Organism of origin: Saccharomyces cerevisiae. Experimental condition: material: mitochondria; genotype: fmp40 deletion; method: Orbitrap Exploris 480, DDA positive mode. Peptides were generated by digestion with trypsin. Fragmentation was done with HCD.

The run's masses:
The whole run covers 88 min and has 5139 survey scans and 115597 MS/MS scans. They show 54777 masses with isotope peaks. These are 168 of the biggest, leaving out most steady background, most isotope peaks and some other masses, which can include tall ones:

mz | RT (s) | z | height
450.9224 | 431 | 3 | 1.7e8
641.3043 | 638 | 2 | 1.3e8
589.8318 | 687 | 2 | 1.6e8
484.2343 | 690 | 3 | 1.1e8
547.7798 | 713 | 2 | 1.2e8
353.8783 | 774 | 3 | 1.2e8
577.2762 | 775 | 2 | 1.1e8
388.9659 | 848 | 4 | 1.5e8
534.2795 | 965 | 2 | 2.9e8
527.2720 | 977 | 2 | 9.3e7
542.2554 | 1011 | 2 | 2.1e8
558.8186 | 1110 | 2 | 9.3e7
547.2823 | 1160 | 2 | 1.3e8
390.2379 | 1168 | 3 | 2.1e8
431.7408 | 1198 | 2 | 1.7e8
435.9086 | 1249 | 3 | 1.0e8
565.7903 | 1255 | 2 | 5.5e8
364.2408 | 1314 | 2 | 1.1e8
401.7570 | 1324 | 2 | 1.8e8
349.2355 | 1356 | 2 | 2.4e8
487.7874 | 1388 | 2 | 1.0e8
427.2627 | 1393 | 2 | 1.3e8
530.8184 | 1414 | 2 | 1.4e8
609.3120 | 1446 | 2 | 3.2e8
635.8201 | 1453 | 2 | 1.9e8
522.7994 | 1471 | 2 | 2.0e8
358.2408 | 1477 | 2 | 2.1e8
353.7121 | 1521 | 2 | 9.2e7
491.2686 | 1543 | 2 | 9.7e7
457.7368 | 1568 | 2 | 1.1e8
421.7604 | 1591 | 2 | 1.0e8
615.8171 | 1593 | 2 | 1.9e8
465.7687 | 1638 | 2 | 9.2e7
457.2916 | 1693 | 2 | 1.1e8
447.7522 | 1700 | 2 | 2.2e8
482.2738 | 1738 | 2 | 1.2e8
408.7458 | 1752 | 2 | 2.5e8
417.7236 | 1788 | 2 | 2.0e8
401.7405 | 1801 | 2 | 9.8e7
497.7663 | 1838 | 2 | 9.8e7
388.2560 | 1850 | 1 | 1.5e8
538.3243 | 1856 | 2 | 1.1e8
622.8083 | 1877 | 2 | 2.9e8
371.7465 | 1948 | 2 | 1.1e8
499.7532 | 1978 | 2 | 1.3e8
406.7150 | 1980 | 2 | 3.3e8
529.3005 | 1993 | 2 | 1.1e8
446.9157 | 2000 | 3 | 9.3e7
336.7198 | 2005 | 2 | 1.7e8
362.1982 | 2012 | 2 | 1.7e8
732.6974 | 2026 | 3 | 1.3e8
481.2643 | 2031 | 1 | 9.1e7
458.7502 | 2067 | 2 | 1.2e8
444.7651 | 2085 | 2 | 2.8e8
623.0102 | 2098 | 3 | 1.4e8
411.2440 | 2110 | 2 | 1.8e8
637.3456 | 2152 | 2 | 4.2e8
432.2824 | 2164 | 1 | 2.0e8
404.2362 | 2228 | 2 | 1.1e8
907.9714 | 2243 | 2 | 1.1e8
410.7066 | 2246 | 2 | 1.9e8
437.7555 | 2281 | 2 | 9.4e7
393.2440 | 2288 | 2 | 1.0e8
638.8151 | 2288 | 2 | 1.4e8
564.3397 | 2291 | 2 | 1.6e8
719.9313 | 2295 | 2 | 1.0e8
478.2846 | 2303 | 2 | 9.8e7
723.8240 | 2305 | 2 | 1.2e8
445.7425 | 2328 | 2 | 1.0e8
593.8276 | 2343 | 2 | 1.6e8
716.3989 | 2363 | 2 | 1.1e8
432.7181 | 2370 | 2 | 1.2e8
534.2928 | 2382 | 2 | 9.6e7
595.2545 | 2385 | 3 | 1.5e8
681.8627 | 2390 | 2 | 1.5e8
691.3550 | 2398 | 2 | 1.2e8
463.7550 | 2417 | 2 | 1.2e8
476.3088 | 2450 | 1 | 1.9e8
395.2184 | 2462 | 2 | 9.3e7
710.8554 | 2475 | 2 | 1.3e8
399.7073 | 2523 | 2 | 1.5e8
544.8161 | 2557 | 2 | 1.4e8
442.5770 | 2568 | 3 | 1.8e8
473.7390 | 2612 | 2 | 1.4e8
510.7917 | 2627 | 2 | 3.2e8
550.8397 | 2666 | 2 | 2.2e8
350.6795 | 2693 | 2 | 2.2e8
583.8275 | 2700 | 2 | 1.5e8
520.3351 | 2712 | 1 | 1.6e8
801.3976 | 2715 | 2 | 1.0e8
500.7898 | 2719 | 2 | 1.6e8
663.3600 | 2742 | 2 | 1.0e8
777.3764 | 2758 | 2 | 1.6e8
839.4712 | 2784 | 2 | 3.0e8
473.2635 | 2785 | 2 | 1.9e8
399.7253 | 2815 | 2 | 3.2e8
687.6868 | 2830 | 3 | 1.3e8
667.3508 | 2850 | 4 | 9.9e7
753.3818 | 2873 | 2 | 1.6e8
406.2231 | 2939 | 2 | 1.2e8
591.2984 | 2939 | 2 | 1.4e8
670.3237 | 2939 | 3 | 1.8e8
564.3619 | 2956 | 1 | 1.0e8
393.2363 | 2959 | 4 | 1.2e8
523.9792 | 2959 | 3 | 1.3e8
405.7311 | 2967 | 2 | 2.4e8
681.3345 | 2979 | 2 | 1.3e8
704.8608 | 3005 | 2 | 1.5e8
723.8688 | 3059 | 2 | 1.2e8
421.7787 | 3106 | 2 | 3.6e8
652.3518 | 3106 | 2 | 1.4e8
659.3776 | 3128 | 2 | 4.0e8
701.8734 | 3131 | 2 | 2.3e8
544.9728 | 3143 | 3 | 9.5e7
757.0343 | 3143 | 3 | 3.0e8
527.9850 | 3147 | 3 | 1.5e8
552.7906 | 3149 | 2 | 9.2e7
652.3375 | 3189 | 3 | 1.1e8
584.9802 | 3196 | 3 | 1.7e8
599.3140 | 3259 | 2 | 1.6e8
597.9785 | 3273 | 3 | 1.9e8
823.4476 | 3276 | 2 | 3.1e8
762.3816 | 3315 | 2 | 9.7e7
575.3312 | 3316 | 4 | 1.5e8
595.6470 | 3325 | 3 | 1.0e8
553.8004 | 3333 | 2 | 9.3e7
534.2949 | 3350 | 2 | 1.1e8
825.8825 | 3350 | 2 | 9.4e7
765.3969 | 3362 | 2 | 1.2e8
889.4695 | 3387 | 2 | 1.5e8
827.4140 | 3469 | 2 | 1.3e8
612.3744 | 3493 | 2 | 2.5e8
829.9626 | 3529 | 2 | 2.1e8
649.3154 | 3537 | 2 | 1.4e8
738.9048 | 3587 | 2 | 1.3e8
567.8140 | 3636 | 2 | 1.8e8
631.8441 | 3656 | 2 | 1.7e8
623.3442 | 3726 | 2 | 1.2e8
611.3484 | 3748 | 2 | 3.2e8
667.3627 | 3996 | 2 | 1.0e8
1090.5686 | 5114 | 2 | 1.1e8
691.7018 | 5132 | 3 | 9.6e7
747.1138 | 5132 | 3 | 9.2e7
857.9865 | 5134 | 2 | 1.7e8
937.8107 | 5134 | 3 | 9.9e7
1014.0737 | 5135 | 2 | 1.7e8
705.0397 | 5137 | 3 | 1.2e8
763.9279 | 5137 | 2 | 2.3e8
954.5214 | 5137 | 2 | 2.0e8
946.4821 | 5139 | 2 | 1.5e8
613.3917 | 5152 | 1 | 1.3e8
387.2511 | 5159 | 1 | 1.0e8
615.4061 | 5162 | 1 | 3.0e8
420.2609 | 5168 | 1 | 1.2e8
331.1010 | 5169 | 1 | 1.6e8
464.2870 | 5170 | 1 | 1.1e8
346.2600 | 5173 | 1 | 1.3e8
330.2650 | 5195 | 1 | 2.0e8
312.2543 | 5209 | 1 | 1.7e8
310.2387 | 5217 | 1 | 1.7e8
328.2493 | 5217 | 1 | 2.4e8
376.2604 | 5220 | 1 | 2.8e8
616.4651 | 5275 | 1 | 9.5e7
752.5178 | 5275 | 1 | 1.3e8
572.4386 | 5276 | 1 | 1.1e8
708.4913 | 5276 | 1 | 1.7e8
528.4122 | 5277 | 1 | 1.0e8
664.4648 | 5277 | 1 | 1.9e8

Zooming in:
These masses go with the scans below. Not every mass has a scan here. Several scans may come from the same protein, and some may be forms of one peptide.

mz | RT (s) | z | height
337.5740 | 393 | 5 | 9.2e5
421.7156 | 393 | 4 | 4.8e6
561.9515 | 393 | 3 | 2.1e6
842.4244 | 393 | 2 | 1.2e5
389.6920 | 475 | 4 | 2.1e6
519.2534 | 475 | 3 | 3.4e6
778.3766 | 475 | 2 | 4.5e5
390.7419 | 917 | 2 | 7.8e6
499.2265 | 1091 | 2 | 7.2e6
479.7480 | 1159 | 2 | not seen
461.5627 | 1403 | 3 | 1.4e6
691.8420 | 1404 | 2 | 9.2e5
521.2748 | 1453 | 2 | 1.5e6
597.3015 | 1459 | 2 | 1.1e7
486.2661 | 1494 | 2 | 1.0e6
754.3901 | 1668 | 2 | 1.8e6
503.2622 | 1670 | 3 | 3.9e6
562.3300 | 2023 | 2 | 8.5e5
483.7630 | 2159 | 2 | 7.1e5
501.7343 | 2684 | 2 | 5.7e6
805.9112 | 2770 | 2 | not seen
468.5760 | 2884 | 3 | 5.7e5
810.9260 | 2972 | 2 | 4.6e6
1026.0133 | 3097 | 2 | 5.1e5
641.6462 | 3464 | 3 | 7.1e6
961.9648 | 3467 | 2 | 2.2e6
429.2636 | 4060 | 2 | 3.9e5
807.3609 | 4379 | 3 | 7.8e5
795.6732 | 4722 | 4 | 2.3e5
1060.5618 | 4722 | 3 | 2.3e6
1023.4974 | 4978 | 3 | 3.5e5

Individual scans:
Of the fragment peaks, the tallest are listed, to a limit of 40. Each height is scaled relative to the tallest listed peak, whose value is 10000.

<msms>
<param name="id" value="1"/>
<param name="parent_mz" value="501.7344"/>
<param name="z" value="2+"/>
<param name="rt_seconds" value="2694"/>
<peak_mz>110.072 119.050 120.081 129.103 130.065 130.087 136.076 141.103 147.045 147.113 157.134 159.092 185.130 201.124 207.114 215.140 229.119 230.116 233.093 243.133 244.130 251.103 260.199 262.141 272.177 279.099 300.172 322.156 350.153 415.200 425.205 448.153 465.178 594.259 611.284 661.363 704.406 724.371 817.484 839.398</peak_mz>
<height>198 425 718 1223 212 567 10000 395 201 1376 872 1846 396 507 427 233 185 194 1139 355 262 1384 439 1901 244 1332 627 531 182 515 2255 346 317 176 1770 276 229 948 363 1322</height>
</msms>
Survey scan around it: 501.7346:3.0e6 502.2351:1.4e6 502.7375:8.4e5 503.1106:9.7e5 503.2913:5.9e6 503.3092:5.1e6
First choice: YDIWYDK
Confidence in the match: 99%
Competing matches: -
Matched peaks: y1 at 147.113 | y2 at 262.141 | y3 at 425.205 | y4 at 611.284 | y5 at 724.371 | y6 at 839.398 | b2 at 279.099 | y1-H2O at 129.103 | y1-NH3 at 130.087 | y2-H2O at 244.130 | y4-NH3 at 594.259 | a2 at 251.103 | int DI-CO at 201.124 | int DI at 229.119 | int IW-CO at 272.177 | int IW at 300.172 | int WY-CO at 322.156 | int WY at 350.153 | int DIW at 415.200 | int WYD at 465.178 | Imm-Y at 136.076 | Imm-W at 159.092

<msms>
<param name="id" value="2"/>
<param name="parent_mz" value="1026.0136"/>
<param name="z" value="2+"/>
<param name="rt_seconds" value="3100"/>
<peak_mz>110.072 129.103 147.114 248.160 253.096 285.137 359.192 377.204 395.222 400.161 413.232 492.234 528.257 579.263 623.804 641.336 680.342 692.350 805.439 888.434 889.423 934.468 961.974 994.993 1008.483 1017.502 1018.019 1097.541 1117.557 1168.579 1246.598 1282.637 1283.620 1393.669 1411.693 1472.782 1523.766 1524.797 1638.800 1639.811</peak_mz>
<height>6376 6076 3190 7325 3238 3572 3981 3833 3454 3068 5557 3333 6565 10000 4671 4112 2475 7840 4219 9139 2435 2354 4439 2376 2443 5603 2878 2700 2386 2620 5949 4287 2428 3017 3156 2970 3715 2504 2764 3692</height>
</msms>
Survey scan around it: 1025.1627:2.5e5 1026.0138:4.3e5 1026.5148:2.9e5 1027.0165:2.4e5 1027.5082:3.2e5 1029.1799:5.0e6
First choice: KFHDLQNAYEILSDETK
Confidence in the match: 99%
Competing matches: -
Matched peaks: y1 at 147.114 | y2 at 248.160 | y3 at 377.204 | y4 at 492.234 | y5 at 579.263 | y6 at 692.350 | y7 at 805.439 | y8 at 934.468 | y9 at 1097.541 | y10 at 1168.579 | y11 at 1282.637 | y13 at 1523.766 | y14 at 1638.800 | y15++ at 888.434 | y16++ at 961.974 | b3 at 413.232 | b4 at 528.257 | b5 at 641.336 | b9 at 1117.557 | b10 at 1246.598 | b10++ at 623.804 | b11++ at 680.342 | b12 at 1472.782 | y1-H2O at 129.103 | y3-H2O at 359.192 | y12-NH3 at 1393.669 | b3-H2O at 395.222 | precursor-NH3++ at 1017.502 | int HD at 253.096 | int FH at 285.137 | int FHD at 400.161 | Imm-H at 110.072 | y14 13C at 1639.811

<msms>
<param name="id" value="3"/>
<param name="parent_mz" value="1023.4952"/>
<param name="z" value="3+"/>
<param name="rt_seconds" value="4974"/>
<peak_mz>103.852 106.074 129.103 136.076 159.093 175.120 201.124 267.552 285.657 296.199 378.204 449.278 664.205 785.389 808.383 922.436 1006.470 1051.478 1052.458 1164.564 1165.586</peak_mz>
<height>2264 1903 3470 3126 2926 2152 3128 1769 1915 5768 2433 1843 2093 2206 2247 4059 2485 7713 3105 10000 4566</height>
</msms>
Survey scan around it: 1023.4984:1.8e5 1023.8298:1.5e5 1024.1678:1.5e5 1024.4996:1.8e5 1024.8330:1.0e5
First choice: VTLYLDDKNNINSNNWLENFEELDR
Confidence in the match: 90%
Competing matches: -
Matched peaks: y1 at 175.120 | y6 at 808.383 | y7 at 922.436 | y8 at 1051.478 | y9 at 1164.564 | b2 at 201.124 | b3-H2O at 296.199 | int TLY at 378.204 | Imm-Y at 136.076 | Imm-W at 159.093

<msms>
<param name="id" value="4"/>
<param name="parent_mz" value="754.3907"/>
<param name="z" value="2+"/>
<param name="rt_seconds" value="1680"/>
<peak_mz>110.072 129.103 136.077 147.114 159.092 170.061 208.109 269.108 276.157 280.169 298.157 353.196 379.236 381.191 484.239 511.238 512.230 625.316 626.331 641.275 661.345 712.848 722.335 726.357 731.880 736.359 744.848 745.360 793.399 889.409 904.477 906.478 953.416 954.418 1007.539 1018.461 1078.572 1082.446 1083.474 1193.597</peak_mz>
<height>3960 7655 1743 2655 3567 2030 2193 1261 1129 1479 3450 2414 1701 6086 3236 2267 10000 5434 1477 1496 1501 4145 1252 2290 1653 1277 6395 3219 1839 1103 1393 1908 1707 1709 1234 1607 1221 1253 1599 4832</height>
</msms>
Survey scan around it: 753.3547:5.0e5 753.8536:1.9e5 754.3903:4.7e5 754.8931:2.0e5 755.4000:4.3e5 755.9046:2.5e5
First choice: WKDATLSSETLEK
Confidence in the match: 99%
Competing matches: -
Matched peaks: y1 at 147.114 | y2 at 276.157 | y7 at 793.399 | y8 at 906.478 | y9 at 1007.539 | y10 at 1078.572 | y11 at 1193.597 | y12++ at 661.345 | y1-H2O at 129.103 | b2-NH3 at 298.157 | Imm-W at 159.092

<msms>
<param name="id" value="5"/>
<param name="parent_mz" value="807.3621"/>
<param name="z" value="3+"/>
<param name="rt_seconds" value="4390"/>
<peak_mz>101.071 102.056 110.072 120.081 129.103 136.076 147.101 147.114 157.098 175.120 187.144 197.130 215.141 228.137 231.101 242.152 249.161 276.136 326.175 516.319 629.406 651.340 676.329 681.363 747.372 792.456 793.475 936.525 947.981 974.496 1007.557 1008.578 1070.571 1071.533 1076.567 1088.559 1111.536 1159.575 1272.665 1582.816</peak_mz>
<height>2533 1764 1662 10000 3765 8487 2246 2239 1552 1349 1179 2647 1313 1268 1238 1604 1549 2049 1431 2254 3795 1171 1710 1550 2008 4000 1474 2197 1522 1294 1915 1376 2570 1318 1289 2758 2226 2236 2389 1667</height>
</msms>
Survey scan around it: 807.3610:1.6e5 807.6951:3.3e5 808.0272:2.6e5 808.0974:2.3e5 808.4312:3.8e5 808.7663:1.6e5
First choice: unassigned

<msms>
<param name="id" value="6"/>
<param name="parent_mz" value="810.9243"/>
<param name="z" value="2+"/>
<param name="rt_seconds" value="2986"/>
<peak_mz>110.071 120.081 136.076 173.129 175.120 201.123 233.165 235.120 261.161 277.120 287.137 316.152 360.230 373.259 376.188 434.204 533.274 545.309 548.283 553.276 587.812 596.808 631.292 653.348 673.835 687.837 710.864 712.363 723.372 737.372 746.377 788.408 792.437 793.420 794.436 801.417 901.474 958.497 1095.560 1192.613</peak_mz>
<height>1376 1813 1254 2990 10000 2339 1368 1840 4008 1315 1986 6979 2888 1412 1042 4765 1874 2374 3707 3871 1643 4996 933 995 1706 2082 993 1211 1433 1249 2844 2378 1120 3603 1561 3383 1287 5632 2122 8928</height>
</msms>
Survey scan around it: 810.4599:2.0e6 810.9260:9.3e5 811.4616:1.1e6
First choice: TVDLPHGLQDGDVVR
Confidence in the match: 99%
Competing matches: -
Matched peaks: y1 at 175.120 | y3 at 373.259 | y5 at 545.309 | y8 at 901.474 | y9 at 958.497 | y10 at 1095.560 | y10++ at 548.283 | y11 at 1192.613 | y11++ at 596.808 | y12++ at 653.348 | y13++ at 710.864 | b2 at 201.123 | b3 at 316.152 | y11-H2O++ at 587.812 | a2 at 173.129 | int PH at 235.120 | Imm-H at 110.071

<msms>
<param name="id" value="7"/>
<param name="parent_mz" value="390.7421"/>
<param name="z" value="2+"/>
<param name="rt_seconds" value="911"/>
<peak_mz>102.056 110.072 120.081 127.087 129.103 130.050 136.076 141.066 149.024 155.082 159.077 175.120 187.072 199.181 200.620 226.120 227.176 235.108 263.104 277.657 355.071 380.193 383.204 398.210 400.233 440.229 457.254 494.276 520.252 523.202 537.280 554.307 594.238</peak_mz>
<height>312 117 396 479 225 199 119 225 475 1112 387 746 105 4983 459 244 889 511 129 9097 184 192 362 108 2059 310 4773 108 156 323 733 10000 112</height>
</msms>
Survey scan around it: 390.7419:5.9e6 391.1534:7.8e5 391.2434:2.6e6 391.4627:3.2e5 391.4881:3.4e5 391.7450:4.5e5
First choice: LLPGPQR
Confidence in the match: 98%
Competing matches: -
Matched peaks: y1 at 175.120 | y3 at 400.233 | y4 at 457.254 | y5 at 554.307 | y5++ at 277.657 | b2 at 227.176 | y3-NH3 at 383.204 | y4-NH3 at 440.229 | y5-NH3 at 537.280 | a2 at 199.181 | int PG-CO at 127.087 | int PG at 155.082 | int PQ at 226.120 | int PGPQ at 380.193

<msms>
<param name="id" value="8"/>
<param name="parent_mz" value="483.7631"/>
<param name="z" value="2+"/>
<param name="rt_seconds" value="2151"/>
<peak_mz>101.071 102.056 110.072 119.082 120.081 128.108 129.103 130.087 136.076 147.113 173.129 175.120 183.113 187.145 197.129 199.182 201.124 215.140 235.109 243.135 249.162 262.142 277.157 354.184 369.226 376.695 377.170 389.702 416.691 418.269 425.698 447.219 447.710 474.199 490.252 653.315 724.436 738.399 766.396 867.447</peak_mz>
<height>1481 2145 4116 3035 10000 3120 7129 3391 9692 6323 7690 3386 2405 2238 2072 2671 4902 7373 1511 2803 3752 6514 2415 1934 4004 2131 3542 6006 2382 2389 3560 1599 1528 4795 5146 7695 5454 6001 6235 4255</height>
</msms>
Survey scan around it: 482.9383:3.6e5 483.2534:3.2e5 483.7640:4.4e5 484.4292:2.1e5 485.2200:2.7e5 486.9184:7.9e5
First choice: VTLYLDDK
Confidence in the match: 99%
Competing matches: -
Matched peaks: y1 at 147.113 | y2 at 262.142 | y3 at 377.170 | y4 at 490.252 | y5 at 653.315 | y6 at 766.396 | y7 at 867.447 | b2 at 201.124 | y1-H2O at 129.103 | y1-NH3 at 130.087 | b2-H2O at 183.113 | a2 at 173.129 | int TL-CO at 187.145 | int TL-H2O at 197.129 | int TL at 215.140 | int LY-CO at 249.162 | int LY at 277.157 | Imm-Y at 136.076

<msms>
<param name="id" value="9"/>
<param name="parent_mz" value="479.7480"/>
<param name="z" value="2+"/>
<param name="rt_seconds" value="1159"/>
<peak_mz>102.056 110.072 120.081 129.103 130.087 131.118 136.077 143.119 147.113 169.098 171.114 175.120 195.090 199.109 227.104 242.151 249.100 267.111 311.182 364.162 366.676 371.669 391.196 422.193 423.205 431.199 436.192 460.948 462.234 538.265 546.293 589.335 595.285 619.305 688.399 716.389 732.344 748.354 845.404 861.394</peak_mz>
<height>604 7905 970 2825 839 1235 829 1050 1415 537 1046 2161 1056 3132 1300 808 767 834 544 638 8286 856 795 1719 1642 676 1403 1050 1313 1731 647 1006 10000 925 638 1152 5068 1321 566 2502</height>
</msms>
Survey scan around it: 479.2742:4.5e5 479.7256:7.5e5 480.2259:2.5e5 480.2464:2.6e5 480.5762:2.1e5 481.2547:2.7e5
First choice: LPEDISER
Confidence in the match: 90%
Competing matches: -
Matched peaks: y1 at 175.120 | y3 at 391.196 | y5 at 619.305 | y6 at 748.354 | y7 at 845.404 | y7++ at 423.205 | Imm-E at 102.056

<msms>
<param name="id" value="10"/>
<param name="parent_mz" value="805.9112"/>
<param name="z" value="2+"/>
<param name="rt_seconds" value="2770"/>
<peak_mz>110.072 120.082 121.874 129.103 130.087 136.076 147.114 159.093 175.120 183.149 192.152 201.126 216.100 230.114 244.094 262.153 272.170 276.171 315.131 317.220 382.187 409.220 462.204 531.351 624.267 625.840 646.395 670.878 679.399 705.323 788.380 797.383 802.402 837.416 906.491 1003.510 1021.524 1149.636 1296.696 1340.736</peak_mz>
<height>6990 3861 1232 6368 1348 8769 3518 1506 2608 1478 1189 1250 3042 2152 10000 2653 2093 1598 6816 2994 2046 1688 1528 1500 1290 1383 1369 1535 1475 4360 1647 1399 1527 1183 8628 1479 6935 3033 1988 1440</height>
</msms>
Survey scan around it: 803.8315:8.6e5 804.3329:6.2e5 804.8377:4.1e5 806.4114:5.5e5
First choice: NEAFKDPYDTLGLK
Confidence in the match: 99%
Competing matches: -
Matched peaks: y1 at 147.114 | y3 at 317.220 | y5 at 531.351 | y8 at 906.491 | y9 at 1021.524 | y11 at 1296.696 | b2 at 244.094 | b3 at 315.131 | b4 at 462.204 | b6 at 705.323 | y1-H2O at 129.103 | y1-NH3 at 130.087 | y9-H2O at 1003.510 | a2 at 216.100 | int FK at 276.171 | Imm-F at 120.082 | Imm-Y at 136.076

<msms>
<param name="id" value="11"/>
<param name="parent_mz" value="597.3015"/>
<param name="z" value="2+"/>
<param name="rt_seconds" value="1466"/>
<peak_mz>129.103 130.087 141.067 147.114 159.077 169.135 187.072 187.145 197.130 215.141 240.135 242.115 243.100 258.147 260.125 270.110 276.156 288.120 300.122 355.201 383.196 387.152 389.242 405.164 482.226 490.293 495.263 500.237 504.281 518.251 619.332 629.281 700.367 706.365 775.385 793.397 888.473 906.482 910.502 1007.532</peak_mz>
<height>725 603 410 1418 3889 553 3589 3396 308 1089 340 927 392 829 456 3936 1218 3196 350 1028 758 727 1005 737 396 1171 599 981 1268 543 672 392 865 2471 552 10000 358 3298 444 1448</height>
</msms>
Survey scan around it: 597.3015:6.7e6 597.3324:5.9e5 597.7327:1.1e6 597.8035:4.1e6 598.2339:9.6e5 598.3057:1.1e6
Against scan 4, this peptide measures about 314.18 Da lighter. The peaks in common include that scan's y1, y2, y7, y8 and y9.
First choice: DATLSSETLEK
Confidence in the match: 99%
Competing matches: -
Matched peaks: y1 at 147.114 | y2 at 276.156 | y3 at 389.242 | y4 at 490.293 | y5 at 619.332 | y6 at 706.365 | y7 at 793.397 | y8 at 906.482 | y9 at 1007.532 | b2 at 187.072 | b3 at 288.120 | y1-H2O at 129.103 | y1-NH3 at 130.087 | y2-H2O at 258.147 | y7-H2O at 775.385 | y8-H2O at 888.473 | y9-H2O++ at 495.263 | b3-H2O at 270.110 | b4-H2O at 383.196 | a2 at 159.077 | a3 at 260.125 | int TL-CO at 187.145 | int TL-H2O at 197.130 | int TL at 215.141 | int SSET at 405.164

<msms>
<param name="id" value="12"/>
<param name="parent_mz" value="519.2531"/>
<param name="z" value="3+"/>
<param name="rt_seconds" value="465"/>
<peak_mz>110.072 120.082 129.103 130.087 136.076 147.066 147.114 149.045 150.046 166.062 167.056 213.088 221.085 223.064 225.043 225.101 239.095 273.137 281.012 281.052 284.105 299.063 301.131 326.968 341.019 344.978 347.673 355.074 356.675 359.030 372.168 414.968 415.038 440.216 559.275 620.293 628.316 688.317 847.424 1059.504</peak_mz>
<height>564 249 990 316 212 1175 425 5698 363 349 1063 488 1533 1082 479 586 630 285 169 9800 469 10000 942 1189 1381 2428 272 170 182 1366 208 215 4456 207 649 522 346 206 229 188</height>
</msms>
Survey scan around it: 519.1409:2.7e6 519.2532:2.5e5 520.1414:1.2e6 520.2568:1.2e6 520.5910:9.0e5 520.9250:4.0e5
First choice: YHPDINKEPDAEK
Confidence in the match: 90%
Competing matches: -
Matched peaks: y1 at 147.114 | y5 at 559.275 | y6 at 688.317 | y11++ at 628.316 | b2 at 301.131 | y1-H2O at 129.103 | y1-NH3 at 130.087 | a2 at 273.137 | Imm-H at 110.072 | Imm-Y at 136.076

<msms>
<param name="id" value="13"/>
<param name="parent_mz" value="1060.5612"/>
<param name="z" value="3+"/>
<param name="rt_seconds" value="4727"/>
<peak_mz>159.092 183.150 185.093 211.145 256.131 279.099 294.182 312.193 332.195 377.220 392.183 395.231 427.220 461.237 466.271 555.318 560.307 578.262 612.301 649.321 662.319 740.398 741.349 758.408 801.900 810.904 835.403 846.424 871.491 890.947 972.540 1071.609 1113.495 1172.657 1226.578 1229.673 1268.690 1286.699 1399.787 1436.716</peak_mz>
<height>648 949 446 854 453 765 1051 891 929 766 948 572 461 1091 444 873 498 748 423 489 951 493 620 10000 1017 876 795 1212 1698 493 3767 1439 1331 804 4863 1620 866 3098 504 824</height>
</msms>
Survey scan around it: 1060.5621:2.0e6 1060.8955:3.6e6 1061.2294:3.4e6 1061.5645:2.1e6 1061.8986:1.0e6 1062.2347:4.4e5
First choice: YDIWYDKEIPITTAALGGTVTIPTVEGQK
Confidence in the match: 99%
Competing matches: -
Matched peaks: y3 at 332.195 | y4 at 461.237 | y5 at 560.307 | y7 at 758.408 | y8 at 871.491 | y9 at 972.540 | y10 at 1071.609 | y11 at 1172.657 | y12 at 1229.673 | y13 at 1286.699 | y14 at 1399.787 | b2 at 279.099 | b3 at 392.183 | b4 at 578.262 | b8 at 1113.495 | b9 at 1226.578 | b10++ at 662.319 | b11 at 1436.716 | b15++ at 890.947 | y7-H2O at 740.398 | y13-H2O at 1268.690 | b13-H2O++ at 810.904 | b14-H2O++ at 846.424 | int IP-CO at 183.150 | int IP at 211.145 | int PIT-H2O at 294.182 | int PIT at 312.193 | int PTVE at 427.220 | int PITTAA at 555.318 | int PTVEGQ at 612.301 | Imm-W at 159.092

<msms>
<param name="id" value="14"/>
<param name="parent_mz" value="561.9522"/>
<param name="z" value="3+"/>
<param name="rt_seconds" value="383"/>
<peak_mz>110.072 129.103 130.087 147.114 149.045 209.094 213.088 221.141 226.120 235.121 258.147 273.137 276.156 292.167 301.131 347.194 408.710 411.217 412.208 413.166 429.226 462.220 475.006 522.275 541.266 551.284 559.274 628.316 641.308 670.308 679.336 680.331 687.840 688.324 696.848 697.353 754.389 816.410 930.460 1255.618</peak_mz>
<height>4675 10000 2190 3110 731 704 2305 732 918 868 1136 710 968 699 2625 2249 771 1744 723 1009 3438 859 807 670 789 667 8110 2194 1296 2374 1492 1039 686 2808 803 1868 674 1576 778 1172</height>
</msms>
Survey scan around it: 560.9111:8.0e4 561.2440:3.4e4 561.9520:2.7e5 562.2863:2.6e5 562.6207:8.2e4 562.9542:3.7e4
Relative to scan 12, the neutral mass is about 128.10 Da heavier. Shared peaks include scan 12's y1, y5, y6 and y11++. Shifted by that mass: scan 12's b2 to 429.226 (b3 here).
First choice: KYHPDINKEPDAEK
Confidence in the match: 99%
Competing matches: -
Matched peaks: y1 at 147.114 | y2 at 276.156 | y3 at 347.194 | y4 at 462.220 | y5 at 559.274 | y6 at 688.324 | y7 at 816.410 | y7++ at 408.710 | y8 at 930.460 | y9++ at 522.275 | y11 at 1255.618 | y11++ at 628.316 | y12++ at 696.848 | b2 at 292.167 | b3 at 429.226 | b5 at 641.308 | b6 at 754.389 | y1-H2O at 129.103 | y1-NH3 at 130.087 | y2-H2O at 258.147 | y5-H2O at 541.266 | y6-H2O at 670.308 | y12-H2O++ at 687.840 | b3-H2O at 411.217 | int PD at 213.088 | int HP at 235.121 | int YH-CO at 273.137 | int YH at 301.131 | int EPDA at 413.166 | int PDINKE at 697.353 | Imm-H at 110.072

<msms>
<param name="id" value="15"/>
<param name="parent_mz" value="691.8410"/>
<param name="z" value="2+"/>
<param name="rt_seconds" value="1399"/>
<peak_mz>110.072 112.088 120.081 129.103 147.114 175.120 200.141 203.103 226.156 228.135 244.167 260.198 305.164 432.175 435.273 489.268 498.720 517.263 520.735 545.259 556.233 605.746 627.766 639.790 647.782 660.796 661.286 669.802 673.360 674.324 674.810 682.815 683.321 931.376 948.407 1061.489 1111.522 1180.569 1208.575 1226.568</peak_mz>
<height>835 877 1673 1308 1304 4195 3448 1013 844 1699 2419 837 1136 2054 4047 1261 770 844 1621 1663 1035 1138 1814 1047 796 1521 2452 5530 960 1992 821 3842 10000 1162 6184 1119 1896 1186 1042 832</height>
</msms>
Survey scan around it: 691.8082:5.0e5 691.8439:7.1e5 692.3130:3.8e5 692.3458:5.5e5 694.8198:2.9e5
First choice: RDNASSTTDIFR
Confidence in the match: 90%
Competing matches: -
Matched peaks: y1 at 175.120 | y3 at 435.273 | y11 at 1226.568 | b9 at 948.407 | b10 at 1061.489 | y2-NH3 at 305.164 | b9-NH3 at 931.376 | precursor-NH3++ at 683.321 | int TT at 203.103 | Imm-R-NH3 at 112.088 | Imm-F at 120.081

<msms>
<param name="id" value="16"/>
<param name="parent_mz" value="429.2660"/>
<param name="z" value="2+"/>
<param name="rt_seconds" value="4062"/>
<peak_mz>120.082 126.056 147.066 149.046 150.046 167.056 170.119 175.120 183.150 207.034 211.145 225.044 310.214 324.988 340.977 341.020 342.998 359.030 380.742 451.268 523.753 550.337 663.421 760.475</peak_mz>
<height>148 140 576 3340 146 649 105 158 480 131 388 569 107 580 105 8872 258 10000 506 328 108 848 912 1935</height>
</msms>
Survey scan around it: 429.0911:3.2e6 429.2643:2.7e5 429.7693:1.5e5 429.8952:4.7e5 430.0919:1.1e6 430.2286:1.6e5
First choice: PPLVLYR
Confidence in the match: 90%
Competing matches: -
Matched peaks: y1 at 175.120 | y3 at 451.268 | y4 at 550.337 | y5 at 663.421 | y6 at 760.475 | y6++ at 380.742

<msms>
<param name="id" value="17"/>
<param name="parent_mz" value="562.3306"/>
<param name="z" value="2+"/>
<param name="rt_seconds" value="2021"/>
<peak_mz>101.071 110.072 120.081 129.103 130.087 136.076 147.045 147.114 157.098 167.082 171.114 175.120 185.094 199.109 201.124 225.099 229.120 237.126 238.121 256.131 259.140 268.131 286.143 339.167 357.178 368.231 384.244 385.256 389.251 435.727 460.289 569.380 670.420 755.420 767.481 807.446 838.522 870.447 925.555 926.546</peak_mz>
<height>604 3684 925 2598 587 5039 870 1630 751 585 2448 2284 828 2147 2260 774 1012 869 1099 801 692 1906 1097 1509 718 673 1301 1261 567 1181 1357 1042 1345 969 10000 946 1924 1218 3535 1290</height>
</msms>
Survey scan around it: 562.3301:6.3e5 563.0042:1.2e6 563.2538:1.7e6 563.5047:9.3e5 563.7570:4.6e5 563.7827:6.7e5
First choice: TPSAPTAIPLR
Confidence in the match: 99%
Competing matches: -
Matched peaks: y1 at 175.120 | y3 at 385.256 | y5 at 569.380 | y6 at 670.420 | y7 at 767.481 | y7++ at 384.244 | y8 at 838.522 | y9 at 925.555 | b2 at 199.109 | b3 at 286.143 | b4 at 357.178 | y3-NH3 at 368.231 | b3-H2O at 268.131 | b4-H2O at 339.167 | a2 at 171.114 | int PS-CO at 157.098 | int PS-H2O at 167.082 | int PS at 185.094 | int PSA-H2O at 238.121 | int PSA at 256.131

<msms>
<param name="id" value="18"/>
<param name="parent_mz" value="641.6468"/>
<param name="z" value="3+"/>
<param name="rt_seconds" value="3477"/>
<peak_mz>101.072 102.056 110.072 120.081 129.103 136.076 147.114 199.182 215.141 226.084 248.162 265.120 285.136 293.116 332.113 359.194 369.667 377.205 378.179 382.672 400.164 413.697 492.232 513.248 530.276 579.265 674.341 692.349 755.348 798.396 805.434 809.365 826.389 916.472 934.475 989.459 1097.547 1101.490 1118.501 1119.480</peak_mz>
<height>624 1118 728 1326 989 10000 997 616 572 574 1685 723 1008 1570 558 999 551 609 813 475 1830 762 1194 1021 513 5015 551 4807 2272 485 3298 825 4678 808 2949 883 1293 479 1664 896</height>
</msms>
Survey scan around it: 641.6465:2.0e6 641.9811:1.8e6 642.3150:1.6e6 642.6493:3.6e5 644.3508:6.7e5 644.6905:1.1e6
Compared with scan 2, this peptide measures about 128.09 Da lighter. Shared peaks include that scan's y2, y3, y4, y5, y6, y7, y8 and y9. Moved by the same mass: that scan's b3 to 285.136 (b2 here), b4 to 400.164 (b3 here), b5 to 513.248 (b4 here), b9 to 989.459 (b8 here), b10 to 1118.501 (b9 here).
First choice: FHDLQNAYEILSDETK
Confidence in the match: 99%
Competing matches: -
Matched peaks: y1 at 147.114 | y2 at 248.162 | y3 at 377.205 | y4 at 492.232 | y5 at 579.265 | y6 at 692.349 | y7 at 805.434 | y8 at 934.475 | y9 at 1097.547 | b2 at 285.136 | b3 at 400.164 | b4 at 513.248 | b6 at 755.348 | b6++ at 378.179 | b7 at 826.389 | b7++ at 413.697 | b8 at 989.459 | b9 at 1118.501 | y1-H2O at 129.103 | y3-H2O at 359.194 | y6-H2O at 674.341 | y8-H2O at 916.472 | b6-NH3++ at 369.667 | b7-NH3 at 809.365 | a7 at 798.396 | int YE-CO at 265.120 | int YE at 293.116 | int SDE at 332.113 | Imm-Q at 101.072 | Imm-E at 102.056 | Imm-H at 110.072 | Imm-F at 120.081 | Imm-Y at 136.076

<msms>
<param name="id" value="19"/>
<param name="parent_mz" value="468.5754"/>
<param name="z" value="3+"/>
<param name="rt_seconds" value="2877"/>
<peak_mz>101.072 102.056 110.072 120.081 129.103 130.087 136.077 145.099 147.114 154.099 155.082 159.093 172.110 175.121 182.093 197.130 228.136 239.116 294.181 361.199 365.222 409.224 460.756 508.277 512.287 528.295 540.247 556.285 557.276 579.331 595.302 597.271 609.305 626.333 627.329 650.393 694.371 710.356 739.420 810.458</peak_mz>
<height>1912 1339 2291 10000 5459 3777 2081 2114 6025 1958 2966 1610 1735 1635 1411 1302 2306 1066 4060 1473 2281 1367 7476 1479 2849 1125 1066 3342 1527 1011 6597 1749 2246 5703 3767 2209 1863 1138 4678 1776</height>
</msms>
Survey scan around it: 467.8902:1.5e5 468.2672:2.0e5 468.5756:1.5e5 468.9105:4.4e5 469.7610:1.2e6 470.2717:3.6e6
First choice: TATHEGIVSFWR
Confidence in the match: 99%
Competing matches: -
Matched peaks: y1 at 175.121 | y2 at 361.199 | y3 at 508.277 | y4 at 595.302 | y5 at 694.371 | b5 at 540.247 | b6 at 597.271 | b7 at 710.356 | y9-NH3++ at 557.276 | b2-H2O at 155.082 | a2 at 145.099 | Imm-E at 102.056 | Imm-H at 110.072 | Imm-F at 120.081 | Imm-W at 159.093

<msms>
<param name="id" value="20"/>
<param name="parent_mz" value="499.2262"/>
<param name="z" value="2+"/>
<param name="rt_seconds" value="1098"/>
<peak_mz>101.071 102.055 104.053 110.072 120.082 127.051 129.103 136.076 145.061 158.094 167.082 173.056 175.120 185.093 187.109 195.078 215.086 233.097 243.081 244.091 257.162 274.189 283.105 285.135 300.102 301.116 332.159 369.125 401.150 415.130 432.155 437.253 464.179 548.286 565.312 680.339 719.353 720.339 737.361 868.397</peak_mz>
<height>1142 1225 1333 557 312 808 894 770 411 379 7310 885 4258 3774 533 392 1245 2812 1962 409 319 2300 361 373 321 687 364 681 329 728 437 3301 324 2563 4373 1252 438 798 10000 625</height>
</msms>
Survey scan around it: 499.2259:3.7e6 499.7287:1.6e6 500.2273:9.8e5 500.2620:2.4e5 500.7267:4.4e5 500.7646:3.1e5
First choice: EMGDQYVR
Confidence in the match: 99%
Competing matches: -
Matched peaks: y1 at 175.120 | y2 at 274.189 | y3 at 437.253 | y4 at 565.312 | y5 at 680.339 | y6 at 737.361 | y7 at 868.397 | y1-NH3 at 158.094 | y2-NH3 at 257.162 | y4-NH3 at 548.286 | y5-NH3++ at 332.159 | y6-H2O at 719.353 | y6-NH3 at 720.339 | b2-H2O at 243.081 | b3-H2O at 300.102 | b4-H2O at 415.130 | a1 at 102.055 | a2 at 233.097 | int GD-CO at 145.061 | int GD at 173.056 | int GDQ at 301.116 | int MGDQ at 432.155 | int GDQY at 464.179 | Imm-Q at 101.071 | Imm-M at 104.053 | Imm-Y at 136.076

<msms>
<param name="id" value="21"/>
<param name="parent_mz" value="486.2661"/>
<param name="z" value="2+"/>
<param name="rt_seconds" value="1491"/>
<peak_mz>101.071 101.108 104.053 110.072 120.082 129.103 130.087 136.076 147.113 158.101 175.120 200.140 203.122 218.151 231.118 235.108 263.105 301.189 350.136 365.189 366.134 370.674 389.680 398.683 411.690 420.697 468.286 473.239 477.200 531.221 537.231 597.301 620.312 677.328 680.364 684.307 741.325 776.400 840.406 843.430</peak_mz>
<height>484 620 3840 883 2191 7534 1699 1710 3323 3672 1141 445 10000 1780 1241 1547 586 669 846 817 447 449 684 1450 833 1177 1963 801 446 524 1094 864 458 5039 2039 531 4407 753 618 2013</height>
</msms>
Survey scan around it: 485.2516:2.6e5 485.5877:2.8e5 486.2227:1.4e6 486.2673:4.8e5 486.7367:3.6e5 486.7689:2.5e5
First choice: KYSDFLAK
Confidence in the match: 99%
Competing matches: -
Matched peaks: y1 at 147.113 | y2 at 218.151 | y6 at 680.364 | y7 at 843.430 | y1-H2O at 129.103 | y1-NH3 at 130.087 | y2-H2O at 200.140 | b4-NH3 at 477.200 | a1 at 101.108 | int SDF at 350.136 | Imm-F at 120.082 | Imm-Y at 136.076

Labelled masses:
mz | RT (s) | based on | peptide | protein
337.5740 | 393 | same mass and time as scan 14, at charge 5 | KYHPDINKEPDAEK | MDJ1
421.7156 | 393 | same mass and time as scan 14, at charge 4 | KYHPDINKEPDAEK | MDJ1
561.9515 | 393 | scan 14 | KYHPDINKEPDAEK | MDJ1
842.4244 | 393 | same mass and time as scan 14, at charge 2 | KYHPDINKEPDAEK | MDJ1
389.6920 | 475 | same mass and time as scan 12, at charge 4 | YHPDINKEPDAEK | MDJ1
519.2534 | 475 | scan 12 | YHPDINKEPDAEK | MDJ1
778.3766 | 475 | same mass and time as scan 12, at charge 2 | YHPDINKEPDAEK | MDJ1
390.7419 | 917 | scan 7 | LLPGPQR | SDH7
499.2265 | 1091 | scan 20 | EMGDQYVR | SDH7
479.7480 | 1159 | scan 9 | LPEDISER | FUR1
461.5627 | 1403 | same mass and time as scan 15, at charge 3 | RDNASSTTDIFR | AIM23
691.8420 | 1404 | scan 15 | RDNASSTTDIFR | AIM23
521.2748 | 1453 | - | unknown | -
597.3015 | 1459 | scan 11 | DATLSSETLEK | SDH7
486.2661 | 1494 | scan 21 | KYSDFLAK | AIM23
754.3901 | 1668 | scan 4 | WKDATLSSETLEK | SDH7
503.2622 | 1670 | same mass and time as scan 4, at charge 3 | WKDATLSSETLEK | SDH7
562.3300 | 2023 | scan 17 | TPSAPTAIPLR | CLD1
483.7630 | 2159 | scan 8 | VTLYLDDK | AIM23
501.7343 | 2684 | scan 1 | YDIWYDK | MDJ1
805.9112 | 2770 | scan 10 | NEAFKDPYDTLGLK | MDJ1
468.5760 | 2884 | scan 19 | TATHEGIVSFWR | AAC1
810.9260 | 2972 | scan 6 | TVDLPHGLQDGDVVR | MDJ1
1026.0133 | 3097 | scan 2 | KFHDLQNAYEILSDETK | MDJ1
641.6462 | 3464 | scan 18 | FHDLQNAYEILSDETK | MDJ1
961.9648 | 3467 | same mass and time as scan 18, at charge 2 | FHDLQNAYEILSDETK | MDJ1
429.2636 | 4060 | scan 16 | PPLVLYR | SDH7
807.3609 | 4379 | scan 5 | unknown | -
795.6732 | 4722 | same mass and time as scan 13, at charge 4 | YDIWYDKEIPITTAALGGTVTIPTVEGQK | MDJ1
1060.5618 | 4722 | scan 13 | YDIWYDKEIPITTAALGGTVTIPTVEGQK | MDJ1
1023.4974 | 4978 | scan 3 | VTLYLDDKNNINSNNWLENFEELDR | AIM23

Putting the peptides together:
- Scans 1, 2, 6, 10, 12, 13, 14 and 18: 8 peptides of DnaJ homolog 1, mitochondrial (MDJ1, P35191). These scans cover residues 56-69, 87-117, 302-316 and 361-389 of its 511 residues.
- Scans 3, 8, 15 and 21: 4 peptides of Altered inheritance of mitochondria protein 23, mitochondrial (AIM23, P47015). These scans cover residues 31-42, 177-184 and 244-268 of its 356 residues.
- Scans 4, 7, 11, 16 and 20: 5 peptides of Succinate dehydrogenase assembly factor 3, mitochondrial (SDH7, Q04401). These scans cover residues 22-28, 36-50 and 84-96 of its 133 residues.